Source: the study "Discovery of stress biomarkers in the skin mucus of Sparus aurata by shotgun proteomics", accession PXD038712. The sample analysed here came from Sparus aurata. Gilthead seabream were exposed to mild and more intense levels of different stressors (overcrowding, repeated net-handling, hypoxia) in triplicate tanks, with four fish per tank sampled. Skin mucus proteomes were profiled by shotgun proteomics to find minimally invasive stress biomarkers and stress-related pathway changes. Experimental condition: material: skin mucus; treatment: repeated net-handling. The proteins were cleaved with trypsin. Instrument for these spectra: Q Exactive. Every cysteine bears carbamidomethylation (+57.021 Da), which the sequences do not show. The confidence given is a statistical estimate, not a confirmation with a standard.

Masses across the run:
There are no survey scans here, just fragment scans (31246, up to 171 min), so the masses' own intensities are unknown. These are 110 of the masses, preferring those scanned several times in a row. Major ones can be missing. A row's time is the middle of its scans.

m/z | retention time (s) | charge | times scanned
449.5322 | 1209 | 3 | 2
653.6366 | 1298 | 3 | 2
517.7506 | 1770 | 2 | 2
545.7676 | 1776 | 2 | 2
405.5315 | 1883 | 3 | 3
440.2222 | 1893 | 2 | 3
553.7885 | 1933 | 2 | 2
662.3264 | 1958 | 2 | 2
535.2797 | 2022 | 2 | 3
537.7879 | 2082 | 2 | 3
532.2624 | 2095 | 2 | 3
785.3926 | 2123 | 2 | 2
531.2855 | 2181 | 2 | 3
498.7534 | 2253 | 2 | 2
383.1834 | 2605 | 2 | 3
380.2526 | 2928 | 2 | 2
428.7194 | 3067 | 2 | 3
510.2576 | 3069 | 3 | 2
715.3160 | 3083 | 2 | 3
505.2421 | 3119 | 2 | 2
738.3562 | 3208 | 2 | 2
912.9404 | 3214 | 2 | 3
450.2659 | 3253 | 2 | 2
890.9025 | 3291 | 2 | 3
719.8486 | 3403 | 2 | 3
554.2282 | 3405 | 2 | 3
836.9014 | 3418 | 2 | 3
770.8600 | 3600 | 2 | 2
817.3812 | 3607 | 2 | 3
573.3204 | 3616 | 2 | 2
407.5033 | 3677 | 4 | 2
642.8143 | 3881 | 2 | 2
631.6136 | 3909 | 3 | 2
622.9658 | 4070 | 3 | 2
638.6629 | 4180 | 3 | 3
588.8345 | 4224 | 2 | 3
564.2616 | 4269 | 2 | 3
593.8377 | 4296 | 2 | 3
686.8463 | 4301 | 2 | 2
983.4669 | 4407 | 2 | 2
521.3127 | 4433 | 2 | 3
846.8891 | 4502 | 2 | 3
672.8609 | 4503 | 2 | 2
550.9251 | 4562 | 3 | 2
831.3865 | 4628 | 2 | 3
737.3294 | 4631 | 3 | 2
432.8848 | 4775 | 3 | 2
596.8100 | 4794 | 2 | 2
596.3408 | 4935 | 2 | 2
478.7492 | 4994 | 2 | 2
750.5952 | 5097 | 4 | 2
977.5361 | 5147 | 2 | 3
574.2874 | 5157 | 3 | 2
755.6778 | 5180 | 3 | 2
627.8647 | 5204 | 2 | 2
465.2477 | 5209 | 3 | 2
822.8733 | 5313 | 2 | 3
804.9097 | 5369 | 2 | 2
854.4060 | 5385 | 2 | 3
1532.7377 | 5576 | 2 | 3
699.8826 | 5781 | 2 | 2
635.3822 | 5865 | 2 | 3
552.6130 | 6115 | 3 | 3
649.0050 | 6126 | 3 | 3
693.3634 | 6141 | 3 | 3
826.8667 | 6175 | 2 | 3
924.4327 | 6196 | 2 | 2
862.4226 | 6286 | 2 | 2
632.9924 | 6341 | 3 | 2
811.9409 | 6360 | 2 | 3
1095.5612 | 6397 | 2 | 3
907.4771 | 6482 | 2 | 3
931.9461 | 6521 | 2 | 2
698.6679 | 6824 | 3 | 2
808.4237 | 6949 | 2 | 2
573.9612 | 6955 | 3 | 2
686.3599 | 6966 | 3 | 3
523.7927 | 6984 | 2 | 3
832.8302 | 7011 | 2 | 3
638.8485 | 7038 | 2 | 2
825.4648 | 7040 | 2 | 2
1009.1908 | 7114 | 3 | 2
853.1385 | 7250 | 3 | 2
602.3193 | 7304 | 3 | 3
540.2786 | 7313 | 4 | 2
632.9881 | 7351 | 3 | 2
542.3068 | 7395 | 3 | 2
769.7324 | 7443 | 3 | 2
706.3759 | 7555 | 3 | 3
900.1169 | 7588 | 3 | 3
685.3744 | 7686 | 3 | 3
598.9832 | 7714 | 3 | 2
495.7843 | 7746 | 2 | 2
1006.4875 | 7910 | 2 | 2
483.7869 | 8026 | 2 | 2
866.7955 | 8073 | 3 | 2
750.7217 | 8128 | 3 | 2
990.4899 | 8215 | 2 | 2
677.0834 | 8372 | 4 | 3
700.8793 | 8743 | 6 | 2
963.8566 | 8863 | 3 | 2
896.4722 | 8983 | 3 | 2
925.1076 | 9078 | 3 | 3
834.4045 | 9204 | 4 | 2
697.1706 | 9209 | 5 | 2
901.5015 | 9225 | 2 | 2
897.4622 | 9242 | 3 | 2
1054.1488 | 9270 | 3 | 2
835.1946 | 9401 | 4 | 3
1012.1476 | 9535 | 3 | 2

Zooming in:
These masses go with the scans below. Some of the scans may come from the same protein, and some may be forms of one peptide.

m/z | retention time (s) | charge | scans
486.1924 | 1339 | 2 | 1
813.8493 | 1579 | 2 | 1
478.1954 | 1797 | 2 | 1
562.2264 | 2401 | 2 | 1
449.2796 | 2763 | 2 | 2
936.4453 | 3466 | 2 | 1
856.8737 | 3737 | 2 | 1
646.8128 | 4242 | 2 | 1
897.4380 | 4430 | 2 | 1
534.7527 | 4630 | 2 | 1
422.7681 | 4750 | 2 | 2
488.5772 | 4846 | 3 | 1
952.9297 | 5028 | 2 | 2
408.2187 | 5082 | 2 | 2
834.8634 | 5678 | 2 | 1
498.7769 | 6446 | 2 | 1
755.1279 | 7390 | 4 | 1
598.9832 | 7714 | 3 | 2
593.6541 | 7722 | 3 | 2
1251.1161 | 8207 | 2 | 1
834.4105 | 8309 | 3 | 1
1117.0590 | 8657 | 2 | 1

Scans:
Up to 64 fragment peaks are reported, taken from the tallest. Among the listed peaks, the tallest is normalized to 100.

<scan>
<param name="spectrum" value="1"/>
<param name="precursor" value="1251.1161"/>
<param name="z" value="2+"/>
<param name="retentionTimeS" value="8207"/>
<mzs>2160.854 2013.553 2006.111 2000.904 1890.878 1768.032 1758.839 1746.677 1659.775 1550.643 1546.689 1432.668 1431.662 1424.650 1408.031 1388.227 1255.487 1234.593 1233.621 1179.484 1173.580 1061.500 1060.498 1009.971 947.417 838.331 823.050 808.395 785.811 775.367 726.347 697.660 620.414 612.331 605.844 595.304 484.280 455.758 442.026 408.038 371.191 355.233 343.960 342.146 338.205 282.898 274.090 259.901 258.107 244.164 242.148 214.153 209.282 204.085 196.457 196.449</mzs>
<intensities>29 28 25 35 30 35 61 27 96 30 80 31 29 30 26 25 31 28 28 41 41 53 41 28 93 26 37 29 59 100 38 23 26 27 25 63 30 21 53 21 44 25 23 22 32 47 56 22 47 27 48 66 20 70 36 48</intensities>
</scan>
Peak annotations:
244.164: y2 +PK
775.367: y7
947.417: y9 +GD
1060.498: y10 +L
1173.580: y11 +L
1431.662: y13 +EE
1546.689: y14 +D
1659.775: y15 +I
1758.839: y16 +V
242.148: b2 +QI
355.233: b3 +I
612.331: b5 +EQ
2000.904: y18-NH3
338.205: b3-NH3
595.304: b5-NH3
726.347: b6-NH3
214.153: a2
258.107: int EQ
371.191: int IEQ
1061.500: y10+i
1432.668: y13+i
Putative peptide: QIIEQMVIDEELLGDGHSYSPK
Probability correct: 99%

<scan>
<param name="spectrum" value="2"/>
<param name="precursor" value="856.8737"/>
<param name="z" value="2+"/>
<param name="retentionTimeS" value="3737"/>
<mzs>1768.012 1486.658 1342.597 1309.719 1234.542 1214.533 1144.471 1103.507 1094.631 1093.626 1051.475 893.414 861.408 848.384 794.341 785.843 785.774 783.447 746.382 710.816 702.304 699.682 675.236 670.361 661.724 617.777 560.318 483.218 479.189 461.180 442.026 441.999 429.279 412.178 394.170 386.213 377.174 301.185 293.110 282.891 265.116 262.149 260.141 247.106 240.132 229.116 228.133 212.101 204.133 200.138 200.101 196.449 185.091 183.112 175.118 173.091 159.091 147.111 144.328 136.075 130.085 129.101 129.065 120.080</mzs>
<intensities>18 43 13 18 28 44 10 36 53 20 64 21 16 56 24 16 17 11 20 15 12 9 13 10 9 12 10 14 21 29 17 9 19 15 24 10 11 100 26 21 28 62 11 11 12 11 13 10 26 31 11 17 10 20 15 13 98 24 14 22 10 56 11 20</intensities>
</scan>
Peak annotations:
147.111: y1 +K
204.133: y2 +G
301.185: y3 +P
429.279: y4 +K
560.318: y5 +M
746.382: y7 +GE
861.408: y8 +D
1103.507: y10 +NQ
1234.542: y11 +M
617.777: y11(2+)
710.816: y12(2+) +W
293.110: b2 +EY
479.189: b3 +W
129.101: y1-H2O
130.085: y1-NH3
702.304: y12-NH3(2+)
461.180: b3-H2O
265.116: a2
136.075: Imm-Y
159.091: Imm-W
Putative peptide: EYWMNQDGEMKPGK
Probability correct: 99%
Looks chimeric with: QVGSGAYGTVCSAVDSR (2+, m/z 857.40): y1 175.118, b2 228.133, y2 262.149, y3 377.174, y7 794.341, y8 893.414, y10 1051.475, y11 1214.533, y13 1342.597, y15 1486.658

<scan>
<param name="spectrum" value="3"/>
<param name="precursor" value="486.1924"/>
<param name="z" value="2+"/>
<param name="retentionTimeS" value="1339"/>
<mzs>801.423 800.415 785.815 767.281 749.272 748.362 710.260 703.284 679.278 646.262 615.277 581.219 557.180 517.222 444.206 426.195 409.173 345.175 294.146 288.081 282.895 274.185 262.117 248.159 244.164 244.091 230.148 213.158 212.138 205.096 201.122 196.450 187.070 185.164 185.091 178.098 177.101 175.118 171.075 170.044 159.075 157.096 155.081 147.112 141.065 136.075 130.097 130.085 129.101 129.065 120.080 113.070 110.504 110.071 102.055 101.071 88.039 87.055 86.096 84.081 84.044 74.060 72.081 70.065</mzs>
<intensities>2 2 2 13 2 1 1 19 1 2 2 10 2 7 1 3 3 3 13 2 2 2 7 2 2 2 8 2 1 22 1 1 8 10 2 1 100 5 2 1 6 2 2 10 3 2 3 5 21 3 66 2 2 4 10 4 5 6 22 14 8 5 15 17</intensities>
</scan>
Peak annotations:
147.112: y1 +K
294.146: y2 +M(ox)
409.173: y3 +D
581.219: y5 +GD
710.260: y6 +E
767.281: y7 +G
205.096: b2 +GF
262.117: b3 +G
129.101: y1-H2O
130.085: y1-NH3
230.148: y2-CH4SO
345.175: y3-CH4SO
517.222: y5-CH4SO
646.262: y6-CH4SO
703.284: y7-CH4SO
749.272: y7-H2O
177.101: a2
159.075: int GE-CO
187.070: int GE
244.091: int GEG
288.081: int GDD
84.044: Imm-E-H2O
84.081: Imm-K-NH3
88.039: Imm-D
102.055: Imm-E
120.080: Imm-F
Putative peptide: GFGEGDDM(ox)K
Probability correct: 99%

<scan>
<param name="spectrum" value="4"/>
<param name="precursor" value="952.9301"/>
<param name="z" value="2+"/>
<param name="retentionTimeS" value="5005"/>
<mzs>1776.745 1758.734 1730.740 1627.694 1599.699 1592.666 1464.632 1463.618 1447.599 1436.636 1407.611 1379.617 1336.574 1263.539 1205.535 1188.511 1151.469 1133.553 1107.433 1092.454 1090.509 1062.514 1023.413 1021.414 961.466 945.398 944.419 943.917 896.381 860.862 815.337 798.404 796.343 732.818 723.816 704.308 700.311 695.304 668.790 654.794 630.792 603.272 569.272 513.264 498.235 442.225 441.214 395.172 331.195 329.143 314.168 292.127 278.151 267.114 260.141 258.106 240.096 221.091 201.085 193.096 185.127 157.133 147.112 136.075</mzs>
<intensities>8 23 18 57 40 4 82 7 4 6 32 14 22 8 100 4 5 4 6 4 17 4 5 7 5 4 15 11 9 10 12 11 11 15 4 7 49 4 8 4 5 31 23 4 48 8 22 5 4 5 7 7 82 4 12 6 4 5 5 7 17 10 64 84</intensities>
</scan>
Peak annotations:
147.112: y1 +K
278.151: y2 +M
441.214: y3 +Y
498.235: y4 +G
569.272: y5 +A
700.311: y6 +M
815.337: y7 +D
1107.433: y9 +YE
1263.539: y10 +R
1463.618: y12 +AE
796.343: y13(2+) +Q
860.862: y14(2+) +E
896.381: y15(2+) +A
185.127: b2 +LA
314.168: b3 +E
442.225: b4 +Q
513.264: b5 +A
798.404: b7 +ER
961.466: b8 +Y
1090.509: b9 +E
1205.535: b10 +D
603.272: b10(2+)
1336.574: b11 +M
668.790: b11(2+)
1407.611: b12 +A
704.308: b12(2+)
1464.632: b13 +G
732.818: b13(2+)
1627.694: b14 +Y
1758.734: b15 +M
260.141: y2-H2O
1188.511: b10-NH3
695.304: b12-H2O(2+)
1447.599: b13-NH3
723.816: b13-H2O(2+)
157.133: a2
1062.514: a9
1379.617: a12
1436.636: a13
1599.699: a14
1730.740: a15
943.917: parent-H2O(2+)
193.096: int GY-CO
201.085: int AE
221.091: int GY
240.096: int EQ-H2O
258.106: int EQ
292.127: int AGY
329.143: int AEQ
136.075: Imm-Y
944.419: parent-H2O(2+)+i
Putative peptide: LAEQAERYEDMAGYMK
Probability correct: 99%

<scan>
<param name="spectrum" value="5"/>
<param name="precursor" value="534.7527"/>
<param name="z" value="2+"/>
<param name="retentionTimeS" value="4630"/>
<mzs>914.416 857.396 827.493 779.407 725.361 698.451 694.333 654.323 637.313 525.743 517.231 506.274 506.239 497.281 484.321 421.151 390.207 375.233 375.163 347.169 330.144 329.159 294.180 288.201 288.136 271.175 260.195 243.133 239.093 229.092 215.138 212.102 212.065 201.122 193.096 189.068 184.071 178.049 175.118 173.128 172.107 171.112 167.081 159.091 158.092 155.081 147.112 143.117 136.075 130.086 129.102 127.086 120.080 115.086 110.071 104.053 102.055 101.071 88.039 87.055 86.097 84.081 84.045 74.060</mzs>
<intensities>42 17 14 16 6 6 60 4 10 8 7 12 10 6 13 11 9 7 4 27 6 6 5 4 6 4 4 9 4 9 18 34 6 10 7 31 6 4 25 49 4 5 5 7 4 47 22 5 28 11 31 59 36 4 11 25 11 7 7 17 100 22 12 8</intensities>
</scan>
Peak annotations:
175.118: y1 +R
288.201: y2 +I
375.233: y3 +S
506.274: y4 +M
637.313: y5 +M
694.333: y6 +G
857.396: y7 +Y
914.416: y8 +G
506.239: y9(2+) +P
155.081: b2 +GP
212.102: b3 +G
375.163: b4 +Y
158.092: y1-NH3
271.175: y2-NH3
127.086: a2
347.169: a4
525.743: parent-H2O(2+)
173.128: int SI-CO
189.068: int GM
201.122: int SI
86.097: Imm-L/I
104.053: Imm-M
136.075: Imm-Y
Putative peptide: GPGYGMMSIR
Probability correct: 99%

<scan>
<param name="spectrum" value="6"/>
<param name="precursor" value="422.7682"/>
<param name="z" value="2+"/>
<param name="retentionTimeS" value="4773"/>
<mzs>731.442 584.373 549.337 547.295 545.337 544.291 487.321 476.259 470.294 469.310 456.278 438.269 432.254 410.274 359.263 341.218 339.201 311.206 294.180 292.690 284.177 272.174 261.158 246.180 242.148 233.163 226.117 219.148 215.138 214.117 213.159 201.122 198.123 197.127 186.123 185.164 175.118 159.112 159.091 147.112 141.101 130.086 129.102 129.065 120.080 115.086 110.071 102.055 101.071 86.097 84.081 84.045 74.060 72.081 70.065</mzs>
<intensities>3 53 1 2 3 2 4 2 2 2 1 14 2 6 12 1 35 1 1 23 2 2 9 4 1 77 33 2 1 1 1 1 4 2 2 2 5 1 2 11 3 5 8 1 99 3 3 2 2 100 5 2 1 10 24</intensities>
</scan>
Peak annotations:
147.112: y1 +K
246.180: y2 +V
359.263: y3 +L
487.321: y4 +Q
584.373: y5 +P
292.690: y5(2+)
731.442: y6 +F
261.158: b2 +LF
129.102: y1-H2O
130.086: y1-NH3
469.310: y4-H2O
470.294: y4-NH3
284.177: y5-NH3(2+)
233.163: a2
185.164: int LV-CO
198.123: int PQ-CO
213.159: int LV
226.117: int PQ
242.148: int QL
339.201: int PQL
341.218: int QLV
438.269: int PQLV
70.065: Imm-P
72.081: Imm-V
84.045: Imm-Q-NH3
84.081: Imm-K-NH3
86.097: Imm-L/I
101.071: Imm-Q
120.080: Imm-F
Putative peptide: LFPQLVK
Probability correct: 99%

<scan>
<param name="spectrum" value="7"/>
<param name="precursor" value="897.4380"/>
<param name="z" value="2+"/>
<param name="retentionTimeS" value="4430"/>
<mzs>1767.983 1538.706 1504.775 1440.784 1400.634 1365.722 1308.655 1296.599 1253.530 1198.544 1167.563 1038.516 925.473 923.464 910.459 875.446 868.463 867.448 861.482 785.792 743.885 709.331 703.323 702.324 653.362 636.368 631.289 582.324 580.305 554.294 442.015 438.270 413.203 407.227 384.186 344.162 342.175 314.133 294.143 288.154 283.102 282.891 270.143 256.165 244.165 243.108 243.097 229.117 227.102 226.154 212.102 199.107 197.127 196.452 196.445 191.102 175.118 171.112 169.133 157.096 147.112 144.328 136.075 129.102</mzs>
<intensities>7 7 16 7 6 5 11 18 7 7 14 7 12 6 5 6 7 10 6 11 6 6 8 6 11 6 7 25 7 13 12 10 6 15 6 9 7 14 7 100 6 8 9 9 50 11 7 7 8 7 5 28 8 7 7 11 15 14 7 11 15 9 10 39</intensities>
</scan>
Peak annotations:
147.112: y1 +K
244.165: y2 +P
407.227: y3 +Y
554.294: y4 +F
653.362: y5 +V
910.459: y7 +QE
1038.516: y8 +Q
1167.563: y9 +E
1296.599: y10 +E
1538.706: y12 +NQ
157.096: b2 +GV
256.165: b3 +V
226.154: y2-H2O
129.102: a2
342.175: int VNQ
136.075: Imm-Y
Putative peptide: GVVNQEEQQEVFYPK
Probability correct: 99%

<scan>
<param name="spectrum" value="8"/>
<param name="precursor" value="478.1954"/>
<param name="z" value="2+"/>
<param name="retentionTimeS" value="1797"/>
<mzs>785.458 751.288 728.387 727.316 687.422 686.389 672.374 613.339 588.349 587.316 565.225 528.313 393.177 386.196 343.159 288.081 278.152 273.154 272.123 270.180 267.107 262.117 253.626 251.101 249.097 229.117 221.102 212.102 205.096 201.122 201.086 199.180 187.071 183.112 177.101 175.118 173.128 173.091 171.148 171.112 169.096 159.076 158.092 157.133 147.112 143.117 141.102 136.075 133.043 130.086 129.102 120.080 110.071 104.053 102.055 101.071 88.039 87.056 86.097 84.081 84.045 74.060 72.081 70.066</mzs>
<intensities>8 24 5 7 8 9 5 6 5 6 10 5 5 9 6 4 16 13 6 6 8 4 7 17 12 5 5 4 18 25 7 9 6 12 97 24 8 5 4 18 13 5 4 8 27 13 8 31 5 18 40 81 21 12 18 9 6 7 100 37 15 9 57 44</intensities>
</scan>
Against scan 3, the neutral mass is about 15.99 Da lighter. Recurring here: that scan's b2, b3 and y1. Moved by the same mass: that scan's y2 to 278.152, y3 to 393.177, y5 to 565.225, y7 to 751.288.
Peak annotations:
147.112: y1 +K
278.152: y2 +M
393.177: y3 +D
565.225: y5 +GD
751.288: y7 +GE
205.096: b2 +GF
262.117: b3 +G
129.102: y1-H2O
130.086: y1-NH3
177.101: a2
288.081: int GDD
84.045: Imm-E-H2O
84.081: Imm-K-NH3
88.039: Imm-D
102.055: Imm-E
104.053: Imm-M
120.080: Imm-F
Putative peptide: GFGEGDDMK
Probability correct: 99%

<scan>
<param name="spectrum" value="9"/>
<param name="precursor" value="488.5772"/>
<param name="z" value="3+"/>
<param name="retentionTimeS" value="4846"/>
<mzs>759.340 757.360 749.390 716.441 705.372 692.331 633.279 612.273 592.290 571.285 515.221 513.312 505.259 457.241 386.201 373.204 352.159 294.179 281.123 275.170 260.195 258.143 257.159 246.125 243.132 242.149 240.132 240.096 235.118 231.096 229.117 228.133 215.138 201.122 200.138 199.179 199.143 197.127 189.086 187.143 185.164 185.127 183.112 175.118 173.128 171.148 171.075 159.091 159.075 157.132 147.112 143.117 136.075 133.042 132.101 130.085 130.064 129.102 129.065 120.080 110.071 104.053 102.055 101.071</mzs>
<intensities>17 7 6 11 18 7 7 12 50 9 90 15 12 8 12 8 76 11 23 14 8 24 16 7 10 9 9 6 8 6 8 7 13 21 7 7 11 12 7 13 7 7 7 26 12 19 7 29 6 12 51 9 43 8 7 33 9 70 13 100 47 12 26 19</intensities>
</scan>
Peak annotations:
147.112: y1 +K
275.170: y2 +Q
505.259: y4 +TE
592.290: y5 +S
705.372: y6 +L
281.123: b2 +(ac)-TH
352.159: b3 +A
515.221: b4 +Y
612.273: b5 +P
759.340: b6 +F
129.102: y1-H2O
130.085: y1-NH3
257.159: y2-H2O
258.143: y2-NH3
386.201: y3-H2O
171.075: int ST-H2O
173.128: int LS-CO
183.112: int LS-H2O
189.086: int ST
201.122: int LS
231.096: int TE
101.071: Imm-Q
102.055: Imm-E
110.071: Imm-H
120.080: Imm-F
136.075: Imm-Y
Putative peptide: (ac)-THAYPFLSTEQK
Probability correct: 99%

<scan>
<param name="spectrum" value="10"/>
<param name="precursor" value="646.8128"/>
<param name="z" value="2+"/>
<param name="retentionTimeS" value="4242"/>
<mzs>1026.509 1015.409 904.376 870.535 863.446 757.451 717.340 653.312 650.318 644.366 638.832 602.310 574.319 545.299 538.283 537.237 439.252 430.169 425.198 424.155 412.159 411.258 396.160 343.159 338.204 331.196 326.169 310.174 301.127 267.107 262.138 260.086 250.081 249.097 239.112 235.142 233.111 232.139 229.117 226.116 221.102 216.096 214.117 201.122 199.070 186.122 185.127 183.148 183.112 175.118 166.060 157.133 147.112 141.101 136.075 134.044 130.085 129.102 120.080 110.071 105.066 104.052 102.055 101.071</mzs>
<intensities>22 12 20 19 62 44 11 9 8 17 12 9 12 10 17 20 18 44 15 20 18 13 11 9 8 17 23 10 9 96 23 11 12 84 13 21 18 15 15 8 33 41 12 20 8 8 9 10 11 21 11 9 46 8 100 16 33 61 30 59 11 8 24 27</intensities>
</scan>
Peak annotations:
147.112: y1 +K
262.138: y2 +D
425.198: y3 +Y
538.283: y4 +L
653.312: y5 +D
863.446: y7 +PL
1026.509: y8 +Y
267.107: b2 +EH
430.169: b3 +Y
129.102: y1-H2O
130.085: y1-NH3
249.097: b2-H2O
412.159: b3-H2O
102.055: a1
239.112: a2
201.122: int LD-CO
229.117: int LD
301.127: int HY
326.169: int PLD
439.252: int PLDL
602.310: int PLDLY
717.340: int PLDLYD
110.071: Imm-H
136.075: Imm-Y
Putative peptide: EHYPLDLYDK
Probability correct: 99%

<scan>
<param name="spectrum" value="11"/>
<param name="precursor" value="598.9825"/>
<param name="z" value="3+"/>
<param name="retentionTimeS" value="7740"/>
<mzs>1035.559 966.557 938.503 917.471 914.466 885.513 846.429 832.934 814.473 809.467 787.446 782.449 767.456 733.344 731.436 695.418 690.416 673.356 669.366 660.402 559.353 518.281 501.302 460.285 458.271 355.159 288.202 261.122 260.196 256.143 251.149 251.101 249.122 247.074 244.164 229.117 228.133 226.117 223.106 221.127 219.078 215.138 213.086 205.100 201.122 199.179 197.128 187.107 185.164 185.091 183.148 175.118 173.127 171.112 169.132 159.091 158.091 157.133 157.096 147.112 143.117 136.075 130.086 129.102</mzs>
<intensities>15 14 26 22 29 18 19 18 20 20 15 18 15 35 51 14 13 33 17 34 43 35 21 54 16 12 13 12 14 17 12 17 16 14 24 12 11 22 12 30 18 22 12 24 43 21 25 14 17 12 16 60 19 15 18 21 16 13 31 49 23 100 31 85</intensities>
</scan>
Peak annotations:
175.118: y1 +R
288.202: y2 +L
460.285: y4 +TA
559.353: y5 +V
660.402: y6 +T
731.436: y7 +A
733.344: b6
846.429: b7 +I
917.471: b8 +A
158.091: y1-NH3
814.473: y8-CH4SO
885.513: y9-CH4SO
355.159: int PQE
136.075: Imm-Y
Putative peptide: KYSPQEIAM(ox)ATVTALR
Probability correct: 90%
Looks chimeric with: YPENFFLLR (2+, m/z 599.82): b2 261.122, y5 695.418, y6 809.467, y7 938.503, y8 1035.559

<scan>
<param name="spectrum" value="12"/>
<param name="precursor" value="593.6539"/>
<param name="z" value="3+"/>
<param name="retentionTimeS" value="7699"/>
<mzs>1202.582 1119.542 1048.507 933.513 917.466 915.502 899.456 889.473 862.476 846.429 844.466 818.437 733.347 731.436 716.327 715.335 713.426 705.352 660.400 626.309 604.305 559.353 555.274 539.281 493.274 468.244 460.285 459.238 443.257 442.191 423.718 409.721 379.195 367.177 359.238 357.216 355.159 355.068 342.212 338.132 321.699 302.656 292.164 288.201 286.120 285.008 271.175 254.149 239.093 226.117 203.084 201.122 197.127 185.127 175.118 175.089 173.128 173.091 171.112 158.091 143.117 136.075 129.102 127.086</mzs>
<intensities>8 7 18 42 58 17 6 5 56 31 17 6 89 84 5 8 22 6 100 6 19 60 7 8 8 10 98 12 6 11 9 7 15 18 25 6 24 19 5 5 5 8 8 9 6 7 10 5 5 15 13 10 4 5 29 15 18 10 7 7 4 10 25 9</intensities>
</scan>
Against scan 11, this peptide measures about 15.99 Da lighter. The peaks in common include that scan's b7, b8, y1, y2, y4, y5, y6 and y7.
Peak annotations:
175.118: y1 +R
288.201: y2 +L
359.238: y3 +A
460.285: y4 +T
559.353: y5 +V
660.400: y6 +T
731.436: y7 +A
862.476: y8 +M
933.513: y9 +A
292.164: b2 +KY
379.195: b3 +S
604.305: b5 +PQ
302.656: b5(2+)
733.347: b6 +E
367.177: b6(2+)
846.429: b7 +I
423.718: b7(2+)
917.466: b8 +A
459.238: b8(2+)
1048.507: b9 +M
1119.542: b10 +A
158.091: y1-NH3
271.175: y2-NH3
342.212: y3-NH3
443.257: y4-NH3
321.699: y6-H2O(2+)
713.426: y7-H2O
357.216: y7-H2O(2+)
844.466: y8-H2O
915.502: y9-H2O
715.335: b6-H2O
716.327: b6-NH3
899.456: b8-H2O
1202.582: b11-H2O
705.352: a6
818.437: a7
889.473: a8
173.091: int AT
173.128: int TV-CO
175.089: int AM-CO
185.127: int IA
201.122: int TV
203.084: int AM
226.117: int PQ
355.159: int PQE
442.191: int SPQE
468.244: int PQEI
539.281: int PQEIA
136.075: Imm-Y
Putative peptide: KYSPQEIAMATVTALR
Probability correct: 99%

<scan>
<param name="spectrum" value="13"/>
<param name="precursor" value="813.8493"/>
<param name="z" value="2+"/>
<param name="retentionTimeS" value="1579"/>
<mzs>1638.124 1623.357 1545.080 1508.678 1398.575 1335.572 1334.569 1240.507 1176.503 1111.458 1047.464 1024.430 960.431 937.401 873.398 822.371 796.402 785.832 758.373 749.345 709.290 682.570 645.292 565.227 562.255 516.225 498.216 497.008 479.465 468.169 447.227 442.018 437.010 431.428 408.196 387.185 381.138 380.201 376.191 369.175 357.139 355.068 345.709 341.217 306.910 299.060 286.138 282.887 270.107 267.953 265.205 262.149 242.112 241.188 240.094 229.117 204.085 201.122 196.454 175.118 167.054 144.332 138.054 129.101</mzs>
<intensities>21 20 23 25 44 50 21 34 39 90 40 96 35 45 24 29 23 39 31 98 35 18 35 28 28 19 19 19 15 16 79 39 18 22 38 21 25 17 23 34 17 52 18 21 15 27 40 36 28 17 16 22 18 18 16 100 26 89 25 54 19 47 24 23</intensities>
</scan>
Peak annotations:
175.118: y1 +R
262.149: y2 +S
376.191: y3 +N
447.227: y4 +A
562.255: y5 +D
709.290: y6 +M(ox)
822.371: y7 +L
937.401: y8 +D
1024.430: y9 +S
1111.458: y10 +S
1240.507: y11 +E
1398.575: y13 +GT
229.117: b2 +VE
286.138: b3 +G
387.185: b4 +T
516.225: b5 +E
645.292: y6-CH4SO
758.373: y7-CH4SO
873.398: y8-CH4SO
960.431: y9-CH4SO
1047.464: y10-CH4SO
1176.503: y11-CH4SO
1334.569: y13-CH4SO
369.175: b4-H2O
498.216: b5-H2O
201.122: a2
Putative peptide: VEGTESSDLM(ox)DANSR
Probability correct: 99%

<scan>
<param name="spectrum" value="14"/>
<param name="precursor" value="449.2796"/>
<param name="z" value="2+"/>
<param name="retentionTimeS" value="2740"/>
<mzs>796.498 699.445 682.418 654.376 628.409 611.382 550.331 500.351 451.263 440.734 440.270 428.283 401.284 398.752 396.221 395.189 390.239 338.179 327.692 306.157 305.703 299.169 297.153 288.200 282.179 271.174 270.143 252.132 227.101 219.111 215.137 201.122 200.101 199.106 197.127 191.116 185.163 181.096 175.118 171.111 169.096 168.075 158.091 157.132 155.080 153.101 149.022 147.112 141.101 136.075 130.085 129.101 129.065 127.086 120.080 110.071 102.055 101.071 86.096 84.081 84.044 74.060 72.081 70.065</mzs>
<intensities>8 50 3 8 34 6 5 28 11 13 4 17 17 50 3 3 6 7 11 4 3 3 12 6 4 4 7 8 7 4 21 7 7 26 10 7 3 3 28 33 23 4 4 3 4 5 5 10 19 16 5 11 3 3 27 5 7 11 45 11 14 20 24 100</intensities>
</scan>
Peak annotations:
175.118: y1 +R
288.200: y2 +I
401.284: y3 +L
500.351: y4 +V
628.409: y5 +Q
699.445: y6 +A
796.498: y7 +P
398.752: y7(2+)
199.106: b2 +TP
270.143: b3 +A
158.091: y1-NH3
271.174: y2-NH3
611.382: y5-NH3
682.418: y6-NH3
390.239: y7-NH3(2+)
181.096: b2-H2O
252.132: b3-H2O
74.060: a1
171.111: a2
440.270: parent-H2O(2+)
141.101: int PA-CO
169.096: int PA
200.101: int AQ
297.153: int PAQ
299.169: int AQV
396.221: int PAQV
70.065: Imm-P
72.081: Imm-V
84.044: Imm-Q-NH3
86.096: Imm-L/I
101.071: Imm-Q
Putative peptide: TPAQVLIR
Probability correct: 80%
Competing matches: TPAQVLLR (confidence 15%)

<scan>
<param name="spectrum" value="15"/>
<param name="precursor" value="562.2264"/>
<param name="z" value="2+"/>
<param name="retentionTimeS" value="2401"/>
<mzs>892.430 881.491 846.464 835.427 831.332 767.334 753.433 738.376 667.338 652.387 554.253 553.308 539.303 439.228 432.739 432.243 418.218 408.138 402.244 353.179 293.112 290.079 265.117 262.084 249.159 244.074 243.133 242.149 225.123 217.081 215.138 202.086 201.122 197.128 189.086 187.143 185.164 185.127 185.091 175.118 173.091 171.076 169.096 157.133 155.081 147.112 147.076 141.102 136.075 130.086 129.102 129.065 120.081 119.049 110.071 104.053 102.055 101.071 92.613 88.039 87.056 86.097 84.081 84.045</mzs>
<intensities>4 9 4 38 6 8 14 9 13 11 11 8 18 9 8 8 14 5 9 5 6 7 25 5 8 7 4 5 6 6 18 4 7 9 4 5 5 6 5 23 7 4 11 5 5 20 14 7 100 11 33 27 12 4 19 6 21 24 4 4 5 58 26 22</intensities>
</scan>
Peak annotations:
147.112: y1 +K
831.332: y7
293.112: b2 +YE
408.138: b3 +D
129.102: y1-H2O
130.086: y1-NH3
767.334: y7-CH4SO
265.117: a2
84.045: Imm-E-H2O
84.081: Imm-K-NH3
88.039: Imm-D
102.055: Imm-E
104.053: Imm-M
136.075: Imm-Y
Putative peptide: YEDM(ox)AGYMK
Probability correct: 55%
Competing matches: YEDMAGYM(ox)K (confidence 35%)
Looks chimeric with: ELQTLHNLR (2+, m/z 562.32): y1 175.118, b2 243.133, y3 402.244, y4 539.303, y5 652.387, y6 753.433, y7 881.491

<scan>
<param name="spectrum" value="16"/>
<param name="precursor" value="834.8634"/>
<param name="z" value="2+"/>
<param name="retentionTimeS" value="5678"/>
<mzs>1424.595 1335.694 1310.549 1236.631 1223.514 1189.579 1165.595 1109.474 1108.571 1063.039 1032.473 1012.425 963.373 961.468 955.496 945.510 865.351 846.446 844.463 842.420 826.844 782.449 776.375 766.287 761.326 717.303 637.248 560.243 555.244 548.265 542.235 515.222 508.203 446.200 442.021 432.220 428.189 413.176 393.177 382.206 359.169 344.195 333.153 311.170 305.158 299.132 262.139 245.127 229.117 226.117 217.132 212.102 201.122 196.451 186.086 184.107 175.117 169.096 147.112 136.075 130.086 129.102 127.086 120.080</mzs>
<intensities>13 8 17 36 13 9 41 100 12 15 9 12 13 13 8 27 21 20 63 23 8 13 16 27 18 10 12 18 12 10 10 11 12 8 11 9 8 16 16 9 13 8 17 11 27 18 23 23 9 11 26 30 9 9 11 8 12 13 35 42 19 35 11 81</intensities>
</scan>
Peak annotations:
147.112: y1 +K
262.139: y2 +D
393.177: y3 +M
508.203: y4 +D
637.248: y5 +E
766.287: y6 +E
865.351: y7 +V
1012.425: y8 +F
1109.474: y9 +P
555.244: y9(2+)
1223.514: y10 +N
1310.549: y11 +S
1424.595: y12 +N
761.326: y13(2+) +P
245.127: b2 +FP
359.169: b3 +N
446.200: b4 +S
560.243: b5 +N
1032.473: b9
129.102: y1-H2O
130.086: y1-NH3
428.189: b4-H2O
542.235: b5-H2O
217.132: a2
184.107: int PN-CO
201.122: int VE-CO
212.102: int PN
229.117: int VE
299.132: int PNS
344.195: int PFV
413.176: int PNSN
717.303: int PFVEED
120.080: Imm-F
Putative peptide: FPNSNPFVEEDMDK
Probability correct: 99%

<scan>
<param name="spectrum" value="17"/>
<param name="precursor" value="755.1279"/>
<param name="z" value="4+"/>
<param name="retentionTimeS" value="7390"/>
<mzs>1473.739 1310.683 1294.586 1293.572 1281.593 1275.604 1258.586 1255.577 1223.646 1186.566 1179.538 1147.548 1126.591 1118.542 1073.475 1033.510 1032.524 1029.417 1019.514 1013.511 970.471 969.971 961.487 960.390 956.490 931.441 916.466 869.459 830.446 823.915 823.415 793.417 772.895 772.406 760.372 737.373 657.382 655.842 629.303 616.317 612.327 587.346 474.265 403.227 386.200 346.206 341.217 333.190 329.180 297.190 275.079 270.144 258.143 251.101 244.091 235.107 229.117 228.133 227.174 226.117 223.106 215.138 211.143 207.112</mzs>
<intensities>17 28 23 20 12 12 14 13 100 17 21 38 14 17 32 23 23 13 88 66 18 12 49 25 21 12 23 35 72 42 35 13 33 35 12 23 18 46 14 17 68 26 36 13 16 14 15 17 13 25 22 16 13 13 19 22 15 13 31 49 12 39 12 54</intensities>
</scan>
Peak annotations:
657.382: y5
772.406: y6 +D
258.143: y6(3+)
869.459: y7 +P
956.490: y8 +S
1013.511: y9 +G
1126.591: y10 +L
1223.646: y11 +P
612.327: y11(2+)
1310.683: y12 +S
655.842: y12(2+)
823.415: y15(2+) +TAY
916.466: y17(2+) +SV
227.174: b2 +LI
341.217: b3 +N
1073.475: b9
1186.566: b10 +I
1255.577: b11-H2O
386.200: int SQGI
823.915: y15(2+)+i
Putative peptide: LINYCHSQGISVTAYSPLGSPDRPWAK
Probability correct: 99%
Looks chimeric with: TLNCPELFAEWK (2+, m/z 754.37): b2 215.138, b3 329.180, y2 333.190, y6 793.417, y8 1019.514, y9 1179.538

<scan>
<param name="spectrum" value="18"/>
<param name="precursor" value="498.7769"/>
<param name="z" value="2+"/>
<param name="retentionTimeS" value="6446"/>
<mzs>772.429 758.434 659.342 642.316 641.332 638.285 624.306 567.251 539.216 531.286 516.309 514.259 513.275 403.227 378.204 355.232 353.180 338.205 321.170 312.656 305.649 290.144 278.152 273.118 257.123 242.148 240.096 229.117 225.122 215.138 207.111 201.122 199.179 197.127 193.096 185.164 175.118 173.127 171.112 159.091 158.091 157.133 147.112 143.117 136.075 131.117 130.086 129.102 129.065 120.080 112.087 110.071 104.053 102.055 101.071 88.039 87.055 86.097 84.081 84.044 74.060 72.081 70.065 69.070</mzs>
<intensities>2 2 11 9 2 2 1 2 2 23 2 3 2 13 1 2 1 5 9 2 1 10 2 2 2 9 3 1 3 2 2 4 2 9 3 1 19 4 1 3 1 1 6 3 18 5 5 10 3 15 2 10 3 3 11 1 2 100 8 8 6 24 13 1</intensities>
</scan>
Peak annotations:
175.118: y1 +R
290.144: y2 +D
403.227: y3 +L
531.286: y4 +Q
659.342: y5 +Q
772.429: y6 +L
225.122: b2 +(pyro)-QI
338.205: b3 +L
158.091: y1-NH3
273.118: y2-NH3
513.275: y4-H2O
514.259: y4-NH3
641.332: y5-H2O
642.316: y5-NH3
321.170: y5-H2O(2+)
378.204: y6-NH3(2+)
207.111: b2-H2O
84.044: a1
197.127: a2
201.122: int LD-CO
229.117: int LD
242.148: int LQ
257.123: int QQ
355.232: int ILQ
86.097: Imm-L/I
88.039: Imm-D
101.071: Imm-Q
112.087: Imm-R-NH3
Putative peptide: (pyro)-QILQQLDR
Probability correct: 99%

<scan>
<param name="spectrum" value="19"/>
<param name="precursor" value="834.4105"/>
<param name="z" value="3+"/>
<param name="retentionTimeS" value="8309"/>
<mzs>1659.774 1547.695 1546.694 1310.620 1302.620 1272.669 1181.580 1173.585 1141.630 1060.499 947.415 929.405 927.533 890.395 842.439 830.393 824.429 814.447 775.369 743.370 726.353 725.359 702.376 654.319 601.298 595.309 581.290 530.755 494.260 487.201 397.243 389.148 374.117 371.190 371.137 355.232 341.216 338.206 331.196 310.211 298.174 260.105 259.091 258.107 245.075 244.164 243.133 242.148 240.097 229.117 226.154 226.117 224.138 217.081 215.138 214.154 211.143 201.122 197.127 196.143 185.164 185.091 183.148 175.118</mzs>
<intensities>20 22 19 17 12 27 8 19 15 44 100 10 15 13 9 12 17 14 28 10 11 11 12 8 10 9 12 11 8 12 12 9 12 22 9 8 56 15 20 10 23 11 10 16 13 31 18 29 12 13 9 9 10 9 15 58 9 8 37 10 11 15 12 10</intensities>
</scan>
The same neutral mass as scan 1, in a different charge state, but 2 min later. Recurring here: that scan's b3, y2, y7, y9, y10, y11, y14 and y15.
Peak annotations:
244.164: y2 +PK
331.196: y3 +S
494.260: y4 +Y
581.290: y5 +S
775.369: y7 +GH
890.395: y8 +D
947.415: y9 +G
1060.499: y10 +L
530.755: y10(2+)
1173.585: y11 +L
1302.620: y12 +E
1546.694: y14 +DE
1659.774: y15 +I
830.393: y15(2+)
242.148: b2 +QI
355.232: b3 +I
743.370: b6 +EQM
842.439: b7 +V
226.154: y2-H2O
929.405: y9-H2O
224.138: b2-H2O
338.206: b3-NH3
595.309: b5-NH3
725.359: b6-H2O
824.429: b7-H2O
1181.580: b10-H2O
1310.620: b11-H2O
214.154: a2
201.122: int ID-CO
215.138: int IE-CO
217.081: int DE-CO
229.117: int ID
240.097: int EQ-H2O
243.133: int IE
245.075: int DE
258.107: int EQ
259.091: int EE
260.105: int QM
371.137: int EQM-H2O
371.190: int IEQ
374.117: int DEE
389.148: int EQM
487.201: int IDEE
1547.695: y14+i
Putative peptide: QIIEQMVIDEELLGDGHSYSPK
Probability correct: 99%
Looks chimeric with: SPLVMDVLNIQGVQR (2+, m/z 834.96): y1 175.118, b2 185.091, b3 298.174, b4 397.243, y7 814.447, y8 927.533, y10 1141.630, y11 1272.669

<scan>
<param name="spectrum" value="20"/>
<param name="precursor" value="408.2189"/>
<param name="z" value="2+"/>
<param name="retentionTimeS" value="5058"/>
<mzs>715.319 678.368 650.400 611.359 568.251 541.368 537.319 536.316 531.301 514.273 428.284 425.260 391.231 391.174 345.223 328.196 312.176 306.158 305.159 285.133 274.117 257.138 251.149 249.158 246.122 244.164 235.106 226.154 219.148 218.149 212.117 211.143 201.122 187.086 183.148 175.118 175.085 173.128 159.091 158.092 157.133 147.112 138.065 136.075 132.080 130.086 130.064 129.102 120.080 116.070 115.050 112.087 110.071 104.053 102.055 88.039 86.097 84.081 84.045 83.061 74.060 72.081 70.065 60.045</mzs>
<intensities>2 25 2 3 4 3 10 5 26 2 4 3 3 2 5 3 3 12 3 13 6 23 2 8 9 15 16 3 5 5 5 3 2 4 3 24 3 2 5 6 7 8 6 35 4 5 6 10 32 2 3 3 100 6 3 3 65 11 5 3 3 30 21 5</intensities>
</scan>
Peak annotations: -
Putative peptide: unknown

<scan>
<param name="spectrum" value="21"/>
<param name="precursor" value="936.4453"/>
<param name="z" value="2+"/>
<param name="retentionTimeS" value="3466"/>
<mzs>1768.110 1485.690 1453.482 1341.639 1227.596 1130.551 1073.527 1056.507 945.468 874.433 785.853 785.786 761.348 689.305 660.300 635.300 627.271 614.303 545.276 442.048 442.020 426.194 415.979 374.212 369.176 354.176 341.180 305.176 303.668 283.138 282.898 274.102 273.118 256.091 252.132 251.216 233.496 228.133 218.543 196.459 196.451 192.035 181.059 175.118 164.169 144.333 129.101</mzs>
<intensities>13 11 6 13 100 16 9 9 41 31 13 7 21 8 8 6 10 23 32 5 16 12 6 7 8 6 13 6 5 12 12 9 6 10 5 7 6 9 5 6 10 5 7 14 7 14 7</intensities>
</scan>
Peak annotations:
175.118: y1 +R
374.212: y4 +AGA
545.276: y6 +GN
660.300: y7 +D
761.348: y8 +T
874.433: y9 +L
945.468: y10 +A
1073.527: y11 +Q
1130.551: y12 +G
1227.596: y13 +P
614.303: y13(2+)
1341.639: y14 +N
1485.690: y16 +GS
274.102: b3 +ESG
1056.507: y11-NH3
256.091: b3-H2O
369.176: b4-H2O
426.194: b5-H2O
627.271: b7-H2O
228.133: int GLG
283.138: int PGQ
354.176: int PGQA
Putative peptide: ESGLGSNPGQALTDGNAGAR
Probability correct: 99%

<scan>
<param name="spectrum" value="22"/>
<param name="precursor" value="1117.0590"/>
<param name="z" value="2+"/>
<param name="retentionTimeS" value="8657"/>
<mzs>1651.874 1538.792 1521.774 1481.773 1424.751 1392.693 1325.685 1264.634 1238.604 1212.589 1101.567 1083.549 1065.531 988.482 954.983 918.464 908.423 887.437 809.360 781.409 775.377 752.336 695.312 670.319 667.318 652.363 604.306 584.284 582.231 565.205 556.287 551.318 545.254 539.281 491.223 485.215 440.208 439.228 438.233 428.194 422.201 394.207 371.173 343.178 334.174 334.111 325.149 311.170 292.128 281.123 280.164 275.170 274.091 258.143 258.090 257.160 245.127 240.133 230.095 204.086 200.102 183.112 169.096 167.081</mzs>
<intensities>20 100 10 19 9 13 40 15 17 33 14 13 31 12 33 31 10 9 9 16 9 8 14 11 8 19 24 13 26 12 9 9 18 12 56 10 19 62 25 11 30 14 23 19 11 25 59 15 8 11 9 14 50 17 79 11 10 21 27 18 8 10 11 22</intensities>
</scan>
Peak annotations:
275.170: y2 +QK
438.233: y3 +Y
551.318: y4 +L
652.363: y5 +T
781.409: y6 +E
918.464: y7 +H
1065.531: y8 +F
1212.589: y9 +F
1325.685: y10 +I
1424.751: y11 +V
1481.773: y12 +G
1538.792: y13 +G
1651.874: y14 +I
954.983: y16(2+) +PC
325.149: b3 +(pyro)-QVN
422.201: b4 +P
582.231: b5 +C
695.312: b6 +I
752.336: b7 +G
809.360: b8 +G
908.423: b9 +V
257.160: y2-H2O
258.143: y2-NH3
1521.774: y13-NH3
565.205: b5-NH3
183.112: a2
394.207: a4
667.318: a6
230.095: int PC-CO
258.090: int PC
292.128: int YQ
311.170: int VNP
371.173: int PCI
428.194: int PCIG
485.215: int NPCI
584.284: int PCIGGV
Putative peptide: (pyro)-QVNPCIGGVIFFHETLYQK
Probability correct: 99%

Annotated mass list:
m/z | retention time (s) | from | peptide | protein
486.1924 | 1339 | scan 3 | GFGEGDDM(ox)K | PLS3
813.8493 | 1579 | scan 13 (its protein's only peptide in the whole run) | VEGTESSDLM(ox)DANSR | soul2 (rests on one peptide)
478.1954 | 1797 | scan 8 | GFGEGDDMK | PLS3
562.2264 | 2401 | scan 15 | YEDM(ox)AGYMK (site uncertain) | ywhaq
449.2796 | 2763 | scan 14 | TPAQVLIR (I or L uncertain) | AKR1B1
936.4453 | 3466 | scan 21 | ESGLGSNPGQALTDGNAGAR | khnyn
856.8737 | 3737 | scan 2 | EYWMNQDGEMKPGK | sub1
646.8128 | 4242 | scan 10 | EHYPLDLYDK | BCKDHA
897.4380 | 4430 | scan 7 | GVVNQEEQQEVFYPK | khnyn
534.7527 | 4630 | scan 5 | GPGYGMMSIR | BCKDHA
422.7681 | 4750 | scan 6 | LFPQLVK | ALDOA
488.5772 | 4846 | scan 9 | (ac)-THAYPFLSTEQK | ALDOA
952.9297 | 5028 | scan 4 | LAEQAERYEDMAGYMK | ywhaq
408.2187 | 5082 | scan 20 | unknown | -
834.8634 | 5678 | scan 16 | FPNSNPFVEEDMDK | EIF3D
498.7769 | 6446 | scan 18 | (pyro)-QILQQLDR | PLS3
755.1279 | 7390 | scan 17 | LINYCHSQGISVTAYSPLGSPDRPWAK | AKR1B1
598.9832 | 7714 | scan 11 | KYSPQEIAM(ox)ATVTALR | ALDOA
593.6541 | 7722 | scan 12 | KYSPQEIAMATVTALR | ALDOA
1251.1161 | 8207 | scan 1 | QIIEQMVIDEELLGDGHSYSPK | Proteasome subunit beta type-4 (A0A024CHG3)
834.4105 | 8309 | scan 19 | QIIEQMVIDEELLGDGHSYSPK | Proteasome subunit beta type-4 (A0A024CHG3)
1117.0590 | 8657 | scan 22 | (pyro)-QVNPCIGGVIFFHETLYQK | ALDOA

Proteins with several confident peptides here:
- Scans 3, 8 and 18: 2 peptides of Plastin-3 (PLS3, A0A671X3K8). These scans cover residues 55-62 and 323-331 of its 627 residues.
- Scans 4 and 15: 2 peptides of 14-3-3 domain-containing protein (ywhaq, A0A671YNB7). These scans cover residues 13-28 of its 267 residues.
- Scans 5 and 10: 2 peptides of 2-oxoisovalerate dehydrogenase subunit alpha (BCKDHA, A0A671XLX9). These scans cover residues 289-298 and 437-446 of its 446 residues.
- Scans 6, 9, 11, 12 and 22: 4 peptides of Fructose-bisphosphate aldolase (ALDOA, A0A671VEZ0). These scans cover residues 2-13, 69-87, 93-99 and 243-258 of its 364 residues.
- Scans 7 and 21: 2 peptides of KH and NYN domain containing (khnyn, A0A671VTX3). These scans cover residues 77-91 and 204-223 of its 988 residues.
- Scans 14 and 17: 2 peptides of aldose reductase (AKR1B1, A0A671YFB2). These scans cover residues 212-238 and 260-267 of its 332 residues.